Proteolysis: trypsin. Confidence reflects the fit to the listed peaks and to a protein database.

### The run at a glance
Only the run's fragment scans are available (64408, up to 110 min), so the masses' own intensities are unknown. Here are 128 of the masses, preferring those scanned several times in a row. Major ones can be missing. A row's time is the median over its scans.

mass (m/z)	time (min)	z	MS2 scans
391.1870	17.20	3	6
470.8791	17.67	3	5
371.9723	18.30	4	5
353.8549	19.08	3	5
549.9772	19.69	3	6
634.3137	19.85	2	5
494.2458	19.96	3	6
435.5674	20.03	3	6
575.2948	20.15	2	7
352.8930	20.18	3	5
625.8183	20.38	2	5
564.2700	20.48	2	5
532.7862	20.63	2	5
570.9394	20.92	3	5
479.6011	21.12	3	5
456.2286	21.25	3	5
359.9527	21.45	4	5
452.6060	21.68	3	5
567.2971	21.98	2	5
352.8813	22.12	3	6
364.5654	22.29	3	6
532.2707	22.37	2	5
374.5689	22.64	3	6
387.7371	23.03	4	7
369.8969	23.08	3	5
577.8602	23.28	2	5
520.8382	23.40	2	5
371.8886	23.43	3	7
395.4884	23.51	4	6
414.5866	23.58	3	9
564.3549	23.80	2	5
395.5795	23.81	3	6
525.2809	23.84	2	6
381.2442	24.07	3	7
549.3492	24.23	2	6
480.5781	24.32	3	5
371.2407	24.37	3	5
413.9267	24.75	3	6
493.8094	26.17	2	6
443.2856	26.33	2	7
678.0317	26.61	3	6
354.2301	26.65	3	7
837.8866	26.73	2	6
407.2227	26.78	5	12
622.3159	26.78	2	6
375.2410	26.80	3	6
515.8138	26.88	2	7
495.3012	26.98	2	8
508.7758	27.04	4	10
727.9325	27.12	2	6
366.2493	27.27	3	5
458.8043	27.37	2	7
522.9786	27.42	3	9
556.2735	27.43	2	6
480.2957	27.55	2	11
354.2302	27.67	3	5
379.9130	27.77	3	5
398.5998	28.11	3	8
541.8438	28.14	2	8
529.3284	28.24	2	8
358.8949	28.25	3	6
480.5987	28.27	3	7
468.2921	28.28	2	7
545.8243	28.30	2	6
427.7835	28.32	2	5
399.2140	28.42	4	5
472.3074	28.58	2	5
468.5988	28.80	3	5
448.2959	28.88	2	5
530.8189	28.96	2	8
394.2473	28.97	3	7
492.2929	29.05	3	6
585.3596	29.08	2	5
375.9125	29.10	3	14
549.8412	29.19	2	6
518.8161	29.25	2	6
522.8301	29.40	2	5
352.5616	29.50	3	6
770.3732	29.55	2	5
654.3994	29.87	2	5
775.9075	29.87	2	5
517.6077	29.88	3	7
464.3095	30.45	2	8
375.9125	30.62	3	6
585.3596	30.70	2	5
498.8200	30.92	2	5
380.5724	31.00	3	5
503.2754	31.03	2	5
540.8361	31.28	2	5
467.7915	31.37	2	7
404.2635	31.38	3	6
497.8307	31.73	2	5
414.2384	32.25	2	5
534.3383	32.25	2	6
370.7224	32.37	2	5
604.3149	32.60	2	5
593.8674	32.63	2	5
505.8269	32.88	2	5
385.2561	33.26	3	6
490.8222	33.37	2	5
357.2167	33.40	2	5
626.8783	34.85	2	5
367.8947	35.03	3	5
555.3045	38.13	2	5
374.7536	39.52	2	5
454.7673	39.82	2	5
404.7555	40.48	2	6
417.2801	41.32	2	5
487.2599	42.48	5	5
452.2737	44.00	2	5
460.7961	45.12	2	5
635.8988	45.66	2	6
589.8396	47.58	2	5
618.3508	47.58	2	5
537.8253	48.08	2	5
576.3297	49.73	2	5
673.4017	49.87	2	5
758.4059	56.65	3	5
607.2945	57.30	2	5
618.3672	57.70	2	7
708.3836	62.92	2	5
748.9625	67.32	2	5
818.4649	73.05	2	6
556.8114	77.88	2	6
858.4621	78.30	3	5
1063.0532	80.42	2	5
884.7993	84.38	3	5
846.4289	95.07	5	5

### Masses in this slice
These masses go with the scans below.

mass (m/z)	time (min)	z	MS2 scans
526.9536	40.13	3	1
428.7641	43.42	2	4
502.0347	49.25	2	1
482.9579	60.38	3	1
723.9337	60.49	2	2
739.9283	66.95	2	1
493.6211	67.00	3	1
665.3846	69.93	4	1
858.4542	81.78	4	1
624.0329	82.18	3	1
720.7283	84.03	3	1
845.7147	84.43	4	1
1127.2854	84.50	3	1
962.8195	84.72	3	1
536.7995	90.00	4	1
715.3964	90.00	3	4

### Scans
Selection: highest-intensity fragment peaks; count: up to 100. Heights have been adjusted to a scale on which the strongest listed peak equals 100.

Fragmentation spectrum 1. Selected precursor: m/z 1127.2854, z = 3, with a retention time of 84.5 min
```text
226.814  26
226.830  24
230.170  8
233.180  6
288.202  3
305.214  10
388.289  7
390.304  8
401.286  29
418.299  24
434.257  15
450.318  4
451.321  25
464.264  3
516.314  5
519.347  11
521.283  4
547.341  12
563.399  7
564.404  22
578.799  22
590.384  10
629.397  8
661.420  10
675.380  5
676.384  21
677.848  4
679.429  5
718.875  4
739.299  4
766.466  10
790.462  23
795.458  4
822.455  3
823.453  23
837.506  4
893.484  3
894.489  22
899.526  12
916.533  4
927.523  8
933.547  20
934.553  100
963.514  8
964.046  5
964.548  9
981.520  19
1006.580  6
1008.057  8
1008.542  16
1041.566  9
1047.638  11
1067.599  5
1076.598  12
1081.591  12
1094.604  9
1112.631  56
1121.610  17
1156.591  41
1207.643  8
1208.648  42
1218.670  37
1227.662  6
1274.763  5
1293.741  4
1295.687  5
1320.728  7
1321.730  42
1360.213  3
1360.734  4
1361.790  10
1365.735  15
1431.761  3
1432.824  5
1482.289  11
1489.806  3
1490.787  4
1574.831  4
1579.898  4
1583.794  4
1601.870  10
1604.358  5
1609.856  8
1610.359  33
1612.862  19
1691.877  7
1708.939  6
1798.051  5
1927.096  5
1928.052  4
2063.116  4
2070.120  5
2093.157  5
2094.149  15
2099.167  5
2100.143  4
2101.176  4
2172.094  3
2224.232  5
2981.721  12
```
Explained peaks:
ion	m/z
y2 +LR	288.20
y3 +I	401.29
y4 +D	516.31
y5 +I	629.40
y8 +SYE	1008.54
y9 +I	1121.61
y10 +P	1218.67
y11 +F	1365.74
y12 +K[TMTpro]	1798.05
y12^2+	899.53
y13 +E	1927.10
y13^2+	964.05
y16 +PTV	2224.23
y16^2+	1112.63
y19^2+ +HND	1295.69
y20^2+ +E	1360.21
b1 +[TMTpro]-I	418.30
b2 +T	519.35
b3 +A	590.38
b4 +A	661.42
b5 +E	790.46
b6 +H	927.52
b6^2+	464.26
b7 +N	1041.57
b7^2+	521.28
b8 +D	1156.59
b8^2+	578.80
b10^2+ +PT	677.85
b13^2+ +VEK[TMTpro]	1008.06
b14^2+ +F	1081.59
b11-NH3^2+	718.88
a1	390.30
intact tag	305.21
y13^2+ M+1	964.55
Putative peptide: [TMTpro]-ITAAEHNDPTVEK[TMTpro]FPISYEIDILR
Match probability: 99%
Could also be: none in contention
Another precursor seems to contribute: [TMTpro]-EIEFASLNIPASDIK[TMTpro], 2+, precursor 1128.14. Ions: y1 451.32, b2 547.34, y2 564.40, b3 676.38, y3 679.43, y4 766.47, b4 823.45, b5 894.49, y6 934.55, b6 981.52, y7 1047.64, b7 1094.60, b8 1208.65, y9 1274.76, b9 1321.73, y10 1361.79, y11 1432.82, y12 1579.90, b13 1691.88, y13 1708.94

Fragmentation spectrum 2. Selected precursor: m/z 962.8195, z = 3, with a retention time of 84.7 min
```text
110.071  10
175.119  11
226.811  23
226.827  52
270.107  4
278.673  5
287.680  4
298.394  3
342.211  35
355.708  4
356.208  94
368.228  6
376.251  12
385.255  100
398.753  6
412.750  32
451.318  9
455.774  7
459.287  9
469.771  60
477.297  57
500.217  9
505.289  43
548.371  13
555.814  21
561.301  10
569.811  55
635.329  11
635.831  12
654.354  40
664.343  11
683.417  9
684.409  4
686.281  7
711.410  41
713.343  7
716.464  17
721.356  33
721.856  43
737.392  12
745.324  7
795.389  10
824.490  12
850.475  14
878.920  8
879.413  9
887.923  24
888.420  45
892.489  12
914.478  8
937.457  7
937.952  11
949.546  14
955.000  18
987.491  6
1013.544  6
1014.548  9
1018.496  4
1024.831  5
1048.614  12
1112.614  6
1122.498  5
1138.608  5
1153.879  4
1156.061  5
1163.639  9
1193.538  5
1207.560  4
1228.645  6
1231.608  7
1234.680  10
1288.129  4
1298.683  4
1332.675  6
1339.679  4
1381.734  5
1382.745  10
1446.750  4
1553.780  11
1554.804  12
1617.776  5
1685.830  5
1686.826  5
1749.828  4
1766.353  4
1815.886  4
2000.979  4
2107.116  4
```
Explained peaks:
ion	m/z
y1 +R	175.12
y3 +PL	385.26
y6 +PGD	654.35
y8 +LM[Oxidation]	914.48
y9 +V	1013.54
y10 +V	1112.61
y12 +AD	1298.68
y15 +GDF	1617.78
b1 +[TMTpro]-A	376.25
b2 +T	477.30
b4 +PH	711.41
b4^2+	356.21
b5 +I	824.49
b5^2+	412.75
b6^2+ +N	469.77
b7^2+ +A	505.29
b8 +E	1138.61
b8^2+	569.81
b9^2+ +M	635.33
b11^2+ +GD	721.36
b14^2+ +FAD	887.92
b15^2+ +V	937.46
y3-NH3	368.23
y7-CH4SO	737.39
y8-CH4SO	850.48
y9-CH4SO	949.55
y10-CH4SO	1048.61
y11-CH4SO	1163.64
y12-CH4SO	1234.68
b2-H2O	459.29
b8-NH3^2+	561.30
b14-H2O^2+	878.92
b14-NH3^2+	879.41
a4	683.42
int PGD	270.11
immonium H	110.07
b9^2+ M+1	635.83
b11^2+ M+1	721.86
b14^2+ M+1	888.42
b15^2+ M+1	937.95
Putative peptide: [TMTpro]-ATPHINAEMGDFADVVLM[Oxidation]PGDPLR
Match probability: 99%
Could also be: none in contention

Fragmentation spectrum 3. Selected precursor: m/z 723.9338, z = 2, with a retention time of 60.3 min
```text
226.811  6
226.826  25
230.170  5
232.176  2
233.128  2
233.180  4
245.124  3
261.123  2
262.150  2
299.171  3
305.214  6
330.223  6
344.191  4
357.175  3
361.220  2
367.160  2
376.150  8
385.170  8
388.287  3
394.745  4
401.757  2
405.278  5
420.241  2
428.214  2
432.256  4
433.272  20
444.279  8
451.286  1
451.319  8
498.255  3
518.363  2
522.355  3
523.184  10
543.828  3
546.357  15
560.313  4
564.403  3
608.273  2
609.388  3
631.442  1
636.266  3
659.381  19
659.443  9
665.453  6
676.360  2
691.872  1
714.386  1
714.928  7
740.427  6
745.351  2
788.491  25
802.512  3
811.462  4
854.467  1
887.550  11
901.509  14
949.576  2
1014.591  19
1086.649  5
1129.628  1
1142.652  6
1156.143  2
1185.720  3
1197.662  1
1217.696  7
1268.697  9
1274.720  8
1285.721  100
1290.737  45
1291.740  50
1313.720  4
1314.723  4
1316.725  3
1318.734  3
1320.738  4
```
Explained peaks:
ion	m/z
y2 +SR	262.15
y3 +V	361.22
y4 +A	432.26
y5 +Q	560.31
y6 +V	659.38
y8 +IE	901.51
y9 +L	1014.59
b1 +[TMTpro]-Q	433.27
b2 +L	546.36
b3 +I	659.44
b4 +E	788.49
b5 +V	887.55
b7 +QA	1086.65
b8 +V	1185.72
y2-NH3	245.12
y3-NH3	344.19
a1	405.28
a2	518.36
a3	631.44
precursor-H2O^2+	714.93
int VQA	299.17
int EVQ	357.18
int EVQA	428.21
intact tag	305.21
Putative peptide: [TMTpro]-QLIEVQAVSR
Match probability: 99%
Could also be: none in contention

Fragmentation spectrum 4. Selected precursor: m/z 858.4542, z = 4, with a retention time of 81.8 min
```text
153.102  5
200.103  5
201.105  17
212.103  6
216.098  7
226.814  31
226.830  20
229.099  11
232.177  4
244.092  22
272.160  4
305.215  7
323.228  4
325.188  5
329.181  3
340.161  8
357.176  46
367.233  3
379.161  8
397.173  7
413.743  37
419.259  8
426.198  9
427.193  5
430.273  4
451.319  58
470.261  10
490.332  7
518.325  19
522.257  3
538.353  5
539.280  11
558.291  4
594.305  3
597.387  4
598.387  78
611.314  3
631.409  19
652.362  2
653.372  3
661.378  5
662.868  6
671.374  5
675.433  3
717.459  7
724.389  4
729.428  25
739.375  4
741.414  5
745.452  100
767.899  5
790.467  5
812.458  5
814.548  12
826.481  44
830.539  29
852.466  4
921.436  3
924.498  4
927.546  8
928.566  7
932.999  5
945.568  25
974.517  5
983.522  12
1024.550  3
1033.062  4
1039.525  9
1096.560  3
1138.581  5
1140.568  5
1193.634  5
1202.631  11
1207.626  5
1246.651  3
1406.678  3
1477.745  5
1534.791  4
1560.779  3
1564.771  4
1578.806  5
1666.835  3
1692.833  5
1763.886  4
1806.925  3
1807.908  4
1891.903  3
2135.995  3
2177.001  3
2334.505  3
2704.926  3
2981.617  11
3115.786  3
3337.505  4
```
Explained peaks:
ion	m/z
y1 +K[TMTpro]	451.32
y2 +F	598.39
y3 +M	729.43
y4 +P	826.48
y4^2+	413.74
y14^2+	933.00
y15^2+ +T	983.52
y16^2+ +V	1033.06
y19^2+ +PNQ	1202.63
b2 +NE	244.09
b3 +L	357.18
b4 +L	470.26
b7 +SLA	741.41
b8 +A	812.46
y6-H2O	1024.55
y11-H2O	1534.79
y11-H2O^2+	767.90
y15-H2O^2+	974.52
y19-H2O^2+	1193.63
b5-H2O	539.28
b6-H2O	652.36
b7-NH3	724.39
a2	216.10
a3	329.18
int AQ	200.10
int PM-CO	201.11
int PN	212.10
int PM	229.10
int SLA	272.16
int PNQ	340.16
int QSPN	427.19
intact tag	305.22
Putative peptide: NELLSLAAQSPNQVTGVRPNGLEDTPMFK[TMTpro]
Match probability: 99%
Could also be: none in contention

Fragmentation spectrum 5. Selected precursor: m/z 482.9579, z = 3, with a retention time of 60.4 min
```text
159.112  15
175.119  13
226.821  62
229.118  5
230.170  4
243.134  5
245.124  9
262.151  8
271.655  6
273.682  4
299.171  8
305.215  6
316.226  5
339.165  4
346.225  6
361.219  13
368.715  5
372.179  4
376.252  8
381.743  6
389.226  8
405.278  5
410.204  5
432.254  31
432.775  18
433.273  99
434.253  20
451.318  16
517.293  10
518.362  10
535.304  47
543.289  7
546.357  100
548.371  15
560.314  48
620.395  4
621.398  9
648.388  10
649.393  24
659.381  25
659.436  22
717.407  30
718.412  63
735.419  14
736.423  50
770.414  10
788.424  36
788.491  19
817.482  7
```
Same neutral mass as scan 3, in a different charge state and at about the same time. The peaks in common include scan 3's b2, b3, b4, y2, y3, y4, y5 and y6.
Explained peaks:
ion	m/z
y1 +R	175.12
y2 +S	262.15
y3 +V	361.22
y4 +A	432.25
y5 +Q	560.31
y6 +V	659.38
y7 +E	788.42
b1 +[TMTpro]-Q	433.27
b2 +L	546.36
b3 +I	659.44
b4 +E	788.49
y2-NH3	245.12
y5-NH3	543.29
y5-H2O^2+	271.66
y7-H2O	770.41
a1	405.28
a2	518.36
int EV	229.12
int IE	243.13
int VQA	299.17
intact tag	305.22
Putative peptide: [TMTpro]-QLIEVQAVSR
Match probability: 99%
Could also be: none in contention

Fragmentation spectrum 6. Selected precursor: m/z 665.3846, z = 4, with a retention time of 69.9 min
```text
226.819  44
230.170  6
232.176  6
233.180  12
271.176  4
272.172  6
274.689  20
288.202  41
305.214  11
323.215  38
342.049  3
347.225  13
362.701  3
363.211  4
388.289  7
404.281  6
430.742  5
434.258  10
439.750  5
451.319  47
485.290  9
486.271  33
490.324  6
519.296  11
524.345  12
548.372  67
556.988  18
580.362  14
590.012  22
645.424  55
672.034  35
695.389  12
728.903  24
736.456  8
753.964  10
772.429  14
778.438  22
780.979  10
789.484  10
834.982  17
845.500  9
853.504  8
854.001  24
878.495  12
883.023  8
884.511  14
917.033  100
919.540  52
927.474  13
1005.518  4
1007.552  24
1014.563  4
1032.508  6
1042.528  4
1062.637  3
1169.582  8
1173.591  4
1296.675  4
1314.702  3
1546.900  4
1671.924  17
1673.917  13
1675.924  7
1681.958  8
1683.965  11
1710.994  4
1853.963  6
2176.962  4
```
Explained peaks:
ion	m/z
y1 +K[TMTpro]	451.32
y2 +P	548.37
y2^2+	274.69
y3 +P	645.42
y3^2+	323.22
b7^2+	728.90
b7^3+	486.27
b8^2+ +V	778.44
b8^3+	519.30
b9^2+ +I	834.98
b9^3+	556.99
b10^2+ +V	884.51
b10^3+	590.01
b12^2+ +MD	1007.55
b12^3+	672.03
intact tag	305.21
Putative peptide: [TMTpro]-DRGEK[TMTpro]FDVIVMDPPK[TMTpro]
Match probability: 98%
Could also be: none in contention

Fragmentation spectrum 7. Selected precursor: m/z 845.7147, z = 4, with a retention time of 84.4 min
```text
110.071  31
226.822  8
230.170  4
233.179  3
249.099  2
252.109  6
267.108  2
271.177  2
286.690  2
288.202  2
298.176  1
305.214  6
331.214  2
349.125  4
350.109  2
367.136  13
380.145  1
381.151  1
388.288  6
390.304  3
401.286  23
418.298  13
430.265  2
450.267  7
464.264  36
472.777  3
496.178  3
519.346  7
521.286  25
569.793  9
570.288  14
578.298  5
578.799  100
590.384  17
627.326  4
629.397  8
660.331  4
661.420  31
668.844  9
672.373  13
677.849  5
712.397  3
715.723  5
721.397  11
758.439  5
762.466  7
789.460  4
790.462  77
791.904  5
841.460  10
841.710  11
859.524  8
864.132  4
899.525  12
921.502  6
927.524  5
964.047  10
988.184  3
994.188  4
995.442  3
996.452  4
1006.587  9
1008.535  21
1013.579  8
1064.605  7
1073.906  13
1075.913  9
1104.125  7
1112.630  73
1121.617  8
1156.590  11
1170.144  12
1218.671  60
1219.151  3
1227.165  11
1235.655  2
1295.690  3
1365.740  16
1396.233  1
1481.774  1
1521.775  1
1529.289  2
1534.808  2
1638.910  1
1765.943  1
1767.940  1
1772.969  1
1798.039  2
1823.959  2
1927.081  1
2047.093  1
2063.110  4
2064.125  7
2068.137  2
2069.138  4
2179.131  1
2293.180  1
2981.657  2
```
The same neutral mass as scan 1, in a different charge state and at about the same time. Shared peaks include that scan's y10, y11, y12, y12^2+, y13, y13^2+, y16^2+ and y19^2+.
Explained peaks:
ion	m/z
y2 +LR	288.20
y3 +I	401.29
y5 +ID	629.40
y6 +E	758.44
y7 +Y	921.50
y8 +S	1008.54
y9 +I	1121.62
y10 +P	1218.67
y11 +F	1365.74
y12 +K[TMTpro]	1798.04
y12^2+	899.53
y13 +E	1927.08
y13^2+	964.05
y14^2+ +V	1013.58
y16^2+ +PT	1112.63
y17^2+ +D	1170.14
y18^2+ +N	1227.17
y19^2+ +H	1295.69
y19^3+	864.13
y23^2+	1481.77
y23^3+	988.18
b1 +[TMTpro]-I	418.30
b2 +T	519.35
b3 +A	590.38
b4 +A	661.42
b5 +E	790.46
b6 +H	927.52
b6^2+	464.26
b7^2+ +N	521.29
b8 +D	1156.59
b8^2+	578.80
b9^2+ +P	627.33
b10^2+ +T	677.85
b12^2+ +VE	791.90
b13^3+ +K[TMTpro]	672.37
b14^3+ +F	721.40
y2-NH3	271.18
y16-NH3^2+	1104.13
b8-H2O^2+	569.79
b8-NH3^2+	570.29
b10-H2O^2+	668.84
a1	390.30
a5	762.47
precursor-NH3^4+	841.46
int EH-H2O	249.10
int HN	252.11
int EH	267.11
int PTV	298.18
int HND	367.14
int SYE	380.15
int EHN	381.15
int EHND	496.18
int PTVEK[TMTpro]	859.52
int PTVEK[TMTpro]F	1006.59
immonium H	110.07
intact tag	305.21
precursor-NH3^4+ M+1	841.71
Putative peptide: [TMTpro]-ITAAEHNDPTVEK[TMTpro]FPISYEIDILR
Match probability: 99%
Could also be: none in contention

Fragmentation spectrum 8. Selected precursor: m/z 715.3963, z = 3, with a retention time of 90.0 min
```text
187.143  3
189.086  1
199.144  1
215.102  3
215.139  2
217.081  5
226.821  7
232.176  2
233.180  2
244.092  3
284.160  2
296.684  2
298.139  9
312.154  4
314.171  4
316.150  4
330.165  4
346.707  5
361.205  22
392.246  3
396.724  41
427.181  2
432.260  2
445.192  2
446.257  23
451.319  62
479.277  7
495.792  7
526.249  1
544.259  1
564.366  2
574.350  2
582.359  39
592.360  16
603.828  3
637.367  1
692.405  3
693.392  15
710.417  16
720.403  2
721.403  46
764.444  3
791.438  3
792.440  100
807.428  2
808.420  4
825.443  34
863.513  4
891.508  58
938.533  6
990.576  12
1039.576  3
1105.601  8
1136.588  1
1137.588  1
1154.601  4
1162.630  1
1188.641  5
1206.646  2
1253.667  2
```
Explained peaks:
ion	m/z
y1 +K[TMTpro]	451.32
y2 +M	582.36
y3 +Q	710.42
y4 +D	825.44
y5 +L	938.53
y6 +T	1039.58
y7 +D	1154.60
y8 +V	1253.67
b1 +[TMTpro]-S	392.25
b2 +S	479.28
b3 +L	592.36
b4 +E	721.40
b5 +A	792.44
b6 +V	891.51
b7 +V	990.58
b8 +D	1105.60
b9 +T	1206.65
y3-H2O	692.41
y3-NH3	693.39
y4-H2O	807.43
y4-NH3	808.42
y7-H2O	1136.59
b3-H2O	574.35
b9-H2O	1188.64
a3	564.37
a5	764.44
a6	863.51
int TL-CO	187.14
int DT-CO	189.09
int VV	199.14
int VD	215.10
int TL	215.14
int DT	217.08
int DQ	244.09
int VDT-H2O	298.14
int SLE-H2O	312.15
int LEA	314.17
int VDT	316.15
int SLE	330.17
int DTLD	445.19
y7-H2O M+1	1137.59
Putative peptide: [TMTpro]-SSLEAVVDTLDQMK[TMTpro]
Match probability: 99%
Could also be: none in contention

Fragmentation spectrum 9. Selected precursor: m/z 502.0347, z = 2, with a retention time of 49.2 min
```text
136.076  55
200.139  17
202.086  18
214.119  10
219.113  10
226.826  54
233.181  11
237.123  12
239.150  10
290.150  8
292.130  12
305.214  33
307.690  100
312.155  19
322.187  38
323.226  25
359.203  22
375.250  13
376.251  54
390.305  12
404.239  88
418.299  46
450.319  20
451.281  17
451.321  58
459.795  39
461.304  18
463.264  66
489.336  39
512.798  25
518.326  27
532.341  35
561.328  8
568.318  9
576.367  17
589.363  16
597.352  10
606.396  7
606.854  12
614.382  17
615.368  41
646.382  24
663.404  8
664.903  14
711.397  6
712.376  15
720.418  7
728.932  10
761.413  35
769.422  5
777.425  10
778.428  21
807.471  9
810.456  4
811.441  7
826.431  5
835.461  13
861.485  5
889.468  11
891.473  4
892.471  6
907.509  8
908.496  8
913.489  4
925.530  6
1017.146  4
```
Explained peaks: -
Putative peptide: no confident match

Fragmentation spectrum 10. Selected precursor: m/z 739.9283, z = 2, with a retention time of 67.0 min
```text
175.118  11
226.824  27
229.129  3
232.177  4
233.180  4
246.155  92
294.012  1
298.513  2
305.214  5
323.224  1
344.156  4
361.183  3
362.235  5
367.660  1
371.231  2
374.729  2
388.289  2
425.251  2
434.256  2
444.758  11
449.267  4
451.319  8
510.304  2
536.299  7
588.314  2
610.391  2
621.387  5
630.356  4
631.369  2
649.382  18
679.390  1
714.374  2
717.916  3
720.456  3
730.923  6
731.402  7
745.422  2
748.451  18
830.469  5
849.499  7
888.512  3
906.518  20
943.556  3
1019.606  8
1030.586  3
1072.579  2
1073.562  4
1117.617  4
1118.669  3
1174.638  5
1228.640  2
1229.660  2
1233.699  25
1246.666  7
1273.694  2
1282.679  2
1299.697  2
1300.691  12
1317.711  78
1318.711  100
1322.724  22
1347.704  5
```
Explained peaks:
ion	m/z
y1 +R	175.12
y2 +A	246.16
y3 +D	361.18
y6 +GIV	630.36
y7 +T	731.40
y8 +V	830.47
y9 +L	943.56
y10 +S	1030.59
y11 +S	1117.62
b1 +[TMTpro]-G	362.24
b2 +S	449.27
b3 +S	536.30
b4 +L	649.38
b5 +V	748.45
b6 +T	849.50
b7 +G	906.52
b8 +I	1019.61
b9 +V	1118.67
b10 +D	1233.70
y2-NH3	229.13
y3-NH3	344.16
y7-NH3	714.37
b4-H2O	631.37
b7-H2O	888.51
a4	621.39
a5	720.46
precursor-H2O^2+	730.92
int LVTG	371.23
intact tag	305.21
Putative peptide: [TMTpro]-GSSLVTGIVDAR
Match probability: 99%
Could also be: none in contention

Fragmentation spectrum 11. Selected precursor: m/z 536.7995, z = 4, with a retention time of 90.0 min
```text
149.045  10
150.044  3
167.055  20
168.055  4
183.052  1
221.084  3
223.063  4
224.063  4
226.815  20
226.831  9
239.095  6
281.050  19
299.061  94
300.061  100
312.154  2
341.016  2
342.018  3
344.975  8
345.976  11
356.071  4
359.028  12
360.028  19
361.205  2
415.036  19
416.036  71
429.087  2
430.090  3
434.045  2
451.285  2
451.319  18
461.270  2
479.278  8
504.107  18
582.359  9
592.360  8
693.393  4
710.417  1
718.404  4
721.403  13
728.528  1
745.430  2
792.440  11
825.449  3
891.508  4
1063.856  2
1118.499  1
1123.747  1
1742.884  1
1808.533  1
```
The same neutral mass as scan 8, at another charge and at about the same time. The peaks in common include scan 8's b3, b4, b5, b6, y1, y2, y3 and y4.
Explained peaks:
ion	m/z
y1 +K[TMTpro]	451.32
y2 +M	582.36
y3 +Q	710.42
y4 +D	825.45
b2 +[TMTpro]-SS	479.28
b3 +L	592.36
b4 +E	721.40
b5 +A	792.44
b6 +V	891.51
y3-NH3	693.39
b2-H2O	461.27
a2	451.29
Putative peptide: [TMTpro]-SSLEAVVDTLDQMK[TMTpro]
Match probability: 90%
Could also be: none in contention

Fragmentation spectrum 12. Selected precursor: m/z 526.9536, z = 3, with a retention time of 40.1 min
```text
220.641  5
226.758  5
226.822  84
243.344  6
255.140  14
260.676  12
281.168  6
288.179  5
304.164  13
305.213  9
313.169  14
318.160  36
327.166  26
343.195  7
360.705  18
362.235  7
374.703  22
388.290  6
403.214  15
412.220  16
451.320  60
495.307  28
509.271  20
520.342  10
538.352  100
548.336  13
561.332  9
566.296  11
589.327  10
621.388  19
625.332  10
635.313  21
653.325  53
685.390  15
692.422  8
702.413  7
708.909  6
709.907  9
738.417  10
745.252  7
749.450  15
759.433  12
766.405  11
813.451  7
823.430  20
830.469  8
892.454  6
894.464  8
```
Explained peaks:
ion	m/z
y1 +K[TMTpro]	451.32
y2 +S	538.35
y3 +M[Oxidation]	685.39
y3^2+	343.20
y5 +GA	813.45
b1 +[TMTpro]-G	362.24
b2 +M[Oxidation]	509.27
b3 +G	566.30
b4 +S	653.33
b5 +L	766.41
b6 +G	823.43
b7 +A	894.46
y2-H2O	520.34
y2-H2O^2+	260.68
y3-CH4SO	621.39
y4-CH4SO	692.42
y4-H2O	738.42
y5-CH4SO	749.45
b4-CH4SO	589.33
b4-H2O	635.31
b5-CH4SO	702.41
b6-CH4SO	759.43
b7-CH4SO	830.47
a4	625.33
intact tag	305.21
Putative peptide: [TMTpro]-GM[Oxidation]GSLGAM[Oxidation]SK[TMTpro]
Match probability: 99%
Could also be: none in contention

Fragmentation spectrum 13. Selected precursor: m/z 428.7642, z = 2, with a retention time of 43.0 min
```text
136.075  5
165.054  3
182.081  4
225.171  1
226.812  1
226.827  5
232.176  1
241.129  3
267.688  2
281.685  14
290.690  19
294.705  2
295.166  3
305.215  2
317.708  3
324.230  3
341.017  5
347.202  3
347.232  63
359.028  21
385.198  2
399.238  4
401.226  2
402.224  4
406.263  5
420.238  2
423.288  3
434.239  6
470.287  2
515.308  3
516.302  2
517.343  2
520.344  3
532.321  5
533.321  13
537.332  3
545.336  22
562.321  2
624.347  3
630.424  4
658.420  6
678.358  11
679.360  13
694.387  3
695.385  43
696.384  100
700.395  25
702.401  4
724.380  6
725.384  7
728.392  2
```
Explained peaks: -
Putative peptide: unknown

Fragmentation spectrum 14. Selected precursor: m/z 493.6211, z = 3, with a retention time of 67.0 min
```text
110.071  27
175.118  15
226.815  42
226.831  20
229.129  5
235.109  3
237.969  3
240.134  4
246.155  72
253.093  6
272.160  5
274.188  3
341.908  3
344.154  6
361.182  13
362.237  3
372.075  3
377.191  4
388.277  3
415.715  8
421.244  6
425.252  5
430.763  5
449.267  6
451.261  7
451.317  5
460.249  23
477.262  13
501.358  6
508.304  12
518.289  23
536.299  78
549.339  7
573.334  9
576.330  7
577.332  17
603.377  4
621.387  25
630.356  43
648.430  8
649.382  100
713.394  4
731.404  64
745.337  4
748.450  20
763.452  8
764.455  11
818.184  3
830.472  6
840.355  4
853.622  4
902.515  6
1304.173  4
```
The same neutral mass as scan 10, at another charge and at about the same time. The peaks in common include that scan's b4, b5, y1, y2, y3, y6, y7 and y8.
Explained peaks:
ion	m/z
y1 +R	175.12
y2 +A	246.16
y3 +D	361.18
y4 +V	460.25
y5 +I	573.33
y6 +G	630.36
y7 +T	731.40
y8 +V	830.47
b1 +[TMTpro]-G	362.24
b2 +S	449.27
b3 +S	536.30
b4 +L	649.38
b5 +V	748.45
y2-NH3	229.13
y3-NH3	344.15
y7-H2O	713.39
b3-H2O	518.29
a3	508.30
a4	621.39
int TGI	272.16
Putative peptide: [TMTpro]-GSSLVTGIVDAR
Match probability: 99%
Could also be: none in contention

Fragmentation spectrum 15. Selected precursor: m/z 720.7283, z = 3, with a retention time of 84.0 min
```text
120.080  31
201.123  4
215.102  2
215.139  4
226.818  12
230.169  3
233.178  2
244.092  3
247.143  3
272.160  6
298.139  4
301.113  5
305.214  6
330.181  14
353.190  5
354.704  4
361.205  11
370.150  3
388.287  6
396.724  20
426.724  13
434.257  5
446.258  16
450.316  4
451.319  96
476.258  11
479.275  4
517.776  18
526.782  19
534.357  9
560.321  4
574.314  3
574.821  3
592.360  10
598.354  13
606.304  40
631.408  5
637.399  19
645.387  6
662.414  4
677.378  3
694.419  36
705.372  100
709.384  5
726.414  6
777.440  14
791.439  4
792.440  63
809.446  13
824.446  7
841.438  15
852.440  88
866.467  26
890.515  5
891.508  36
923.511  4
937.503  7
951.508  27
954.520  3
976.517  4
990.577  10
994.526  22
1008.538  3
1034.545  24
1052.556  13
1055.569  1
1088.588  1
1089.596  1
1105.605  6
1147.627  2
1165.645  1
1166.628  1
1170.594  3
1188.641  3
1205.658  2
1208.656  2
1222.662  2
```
Compared with scan 11, the neutral mass is about 15.99 Da heavier. Shared peaks include that scan's b2, b3, b5, b6 and y1. Moved by the same mass: scan 11's y2 to 598.35, y3 to 726.41, y4 to 841.44.
Explained peaks:
ion	m/z
y1 +K[TMTpro]	451.32
y2 +M[Oxidation]	598.35
y3 +Q	726.41
y4 +D	841.44
y5 +L	954.52
y6 +T	1055.57
y7 +D	1170.59
b2 +[TMTpro]-SS	479.28
b3 +L	592.36
b5 +EA	792.44
b6 +V	891.51
b7 +V	990.58
b8 +D	1105.61
y2-CH4SO	534.36
y3-CH4SO	662.41
y3-NH3	709.38
y4-CH4SO	777.44
y5-NH3	937.50
y8-CH4SO	1205.66
b9-H2O	1188.64
intact tag	305.21
Putative peptide: [TMTpro]-SSLEAVVDTLDQM[Oxidation]K[TMTpro]
Match probability: 99%
Could also be: none in contention
Another precursor seems to contribute: [TMTpro]-EGDVFVTLGAGDGWK[TMTpro], 3+, precursor 720.39. Ions: b3 606.30, y2 637.40, y3 694.42, b4 705.37, y4 809.45, b5 852.44, y5 866.47, b6 951.51, y7 994.53, b7 1052.56, b8 1165.65, y9 1208.66, b9 1222.66

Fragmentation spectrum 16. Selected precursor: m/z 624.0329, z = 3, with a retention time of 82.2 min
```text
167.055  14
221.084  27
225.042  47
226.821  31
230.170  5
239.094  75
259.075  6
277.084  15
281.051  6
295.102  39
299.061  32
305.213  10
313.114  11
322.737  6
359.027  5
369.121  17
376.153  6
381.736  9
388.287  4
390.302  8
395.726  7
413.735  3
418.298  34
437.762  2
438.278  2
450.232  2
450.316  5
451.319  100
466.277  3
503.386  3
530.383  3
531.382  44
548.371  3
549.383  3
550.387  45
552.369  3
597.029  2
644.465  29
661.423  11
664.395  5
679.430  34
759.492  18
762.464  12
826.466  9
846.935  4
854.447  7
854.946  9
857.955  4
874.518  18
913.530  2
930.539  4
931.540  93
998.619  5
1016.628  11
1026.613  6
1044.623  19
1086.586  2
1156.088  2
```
Explained peaks:
ion	m/z
y1 +K[TMTpro]	451.32
y2 +V	550.39
y3 +E	679.43
y4 +M[Oxidation]	826.47
y4^2+	413.74
b1 +[TMTpro]-I	418.30
b2 +L	531.38
b3 +L	644.47
b4 +D	759.49
b5 +D	874.52
b6 +G	931.54
b7 +L	1044.62
y3-H2O	661.42
y4-CH4SO	762.46
y4-CH4SO^2+	381.74
b6-H2O	913.53
b7-H2O	1026.61
a1	390.30
a2	503.39
a7	1016.63
int M[Oxidation]E-H2O	259.08
int M[Oxidation]E	277.08
int M[Oxidation]EV	376.15
intact tag	305.21
Putative peptide: [TMTpro]-ILLDDGLM[Oxidation]EVK[TMTpro]
Match probability: 99%
Could also be: none in contention

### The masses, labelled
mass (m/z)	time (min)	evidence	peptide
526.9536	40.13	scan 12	[TMTpro]-GM[Oxidation]GSLGAM[Oxidation]SK[TMTpro]
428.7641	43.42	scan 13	not assigned
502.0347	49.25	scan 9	not assigned
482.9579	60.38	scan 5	[TMTpro]-QLIEVQAVSR
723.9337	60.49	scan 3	[TMTpro]-QLIEVQAVSR
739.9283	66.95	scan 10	[TMTpro]-GSSLVTGIVDAR
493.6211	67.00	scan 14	[TMTpro]-GSSLVTGIVDAR
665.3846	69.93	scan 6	[TMTpro]-DRGEK[TMTpro]FDVIVMDPPK[TMTpro]
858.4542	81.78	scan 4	NELLSLAAQSPNQVTGVRPNGLEDTPMFK[TMTpro]
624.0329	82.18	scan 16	[TMTpro]-ILLDDGLM[Oxidation]EVK[TMTpro]
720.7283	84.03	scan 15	[TMTpro]-SSLEAVVDTLDQM[Oxidation]K[TMTpro]
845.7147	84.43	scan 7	[TMTpro]-ITAAEHNDPTVEK[TMTpro]FPISYEIDILR
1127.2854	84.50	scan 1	[TMTpro]-ITAAEHNDPTVEK[TMTpro]FPISYEIDILR
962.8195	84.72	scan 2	[TMTpro]-ATPHINAEMGDFADVVLM[Oxidation]PGDPLR
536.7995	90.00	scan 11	[TMTpro]-SSLEAVVDTLDQMK[TMTpro]
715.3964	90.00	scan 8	[TMTpro]-SSLEAVVDTLDQMK[TMTpro]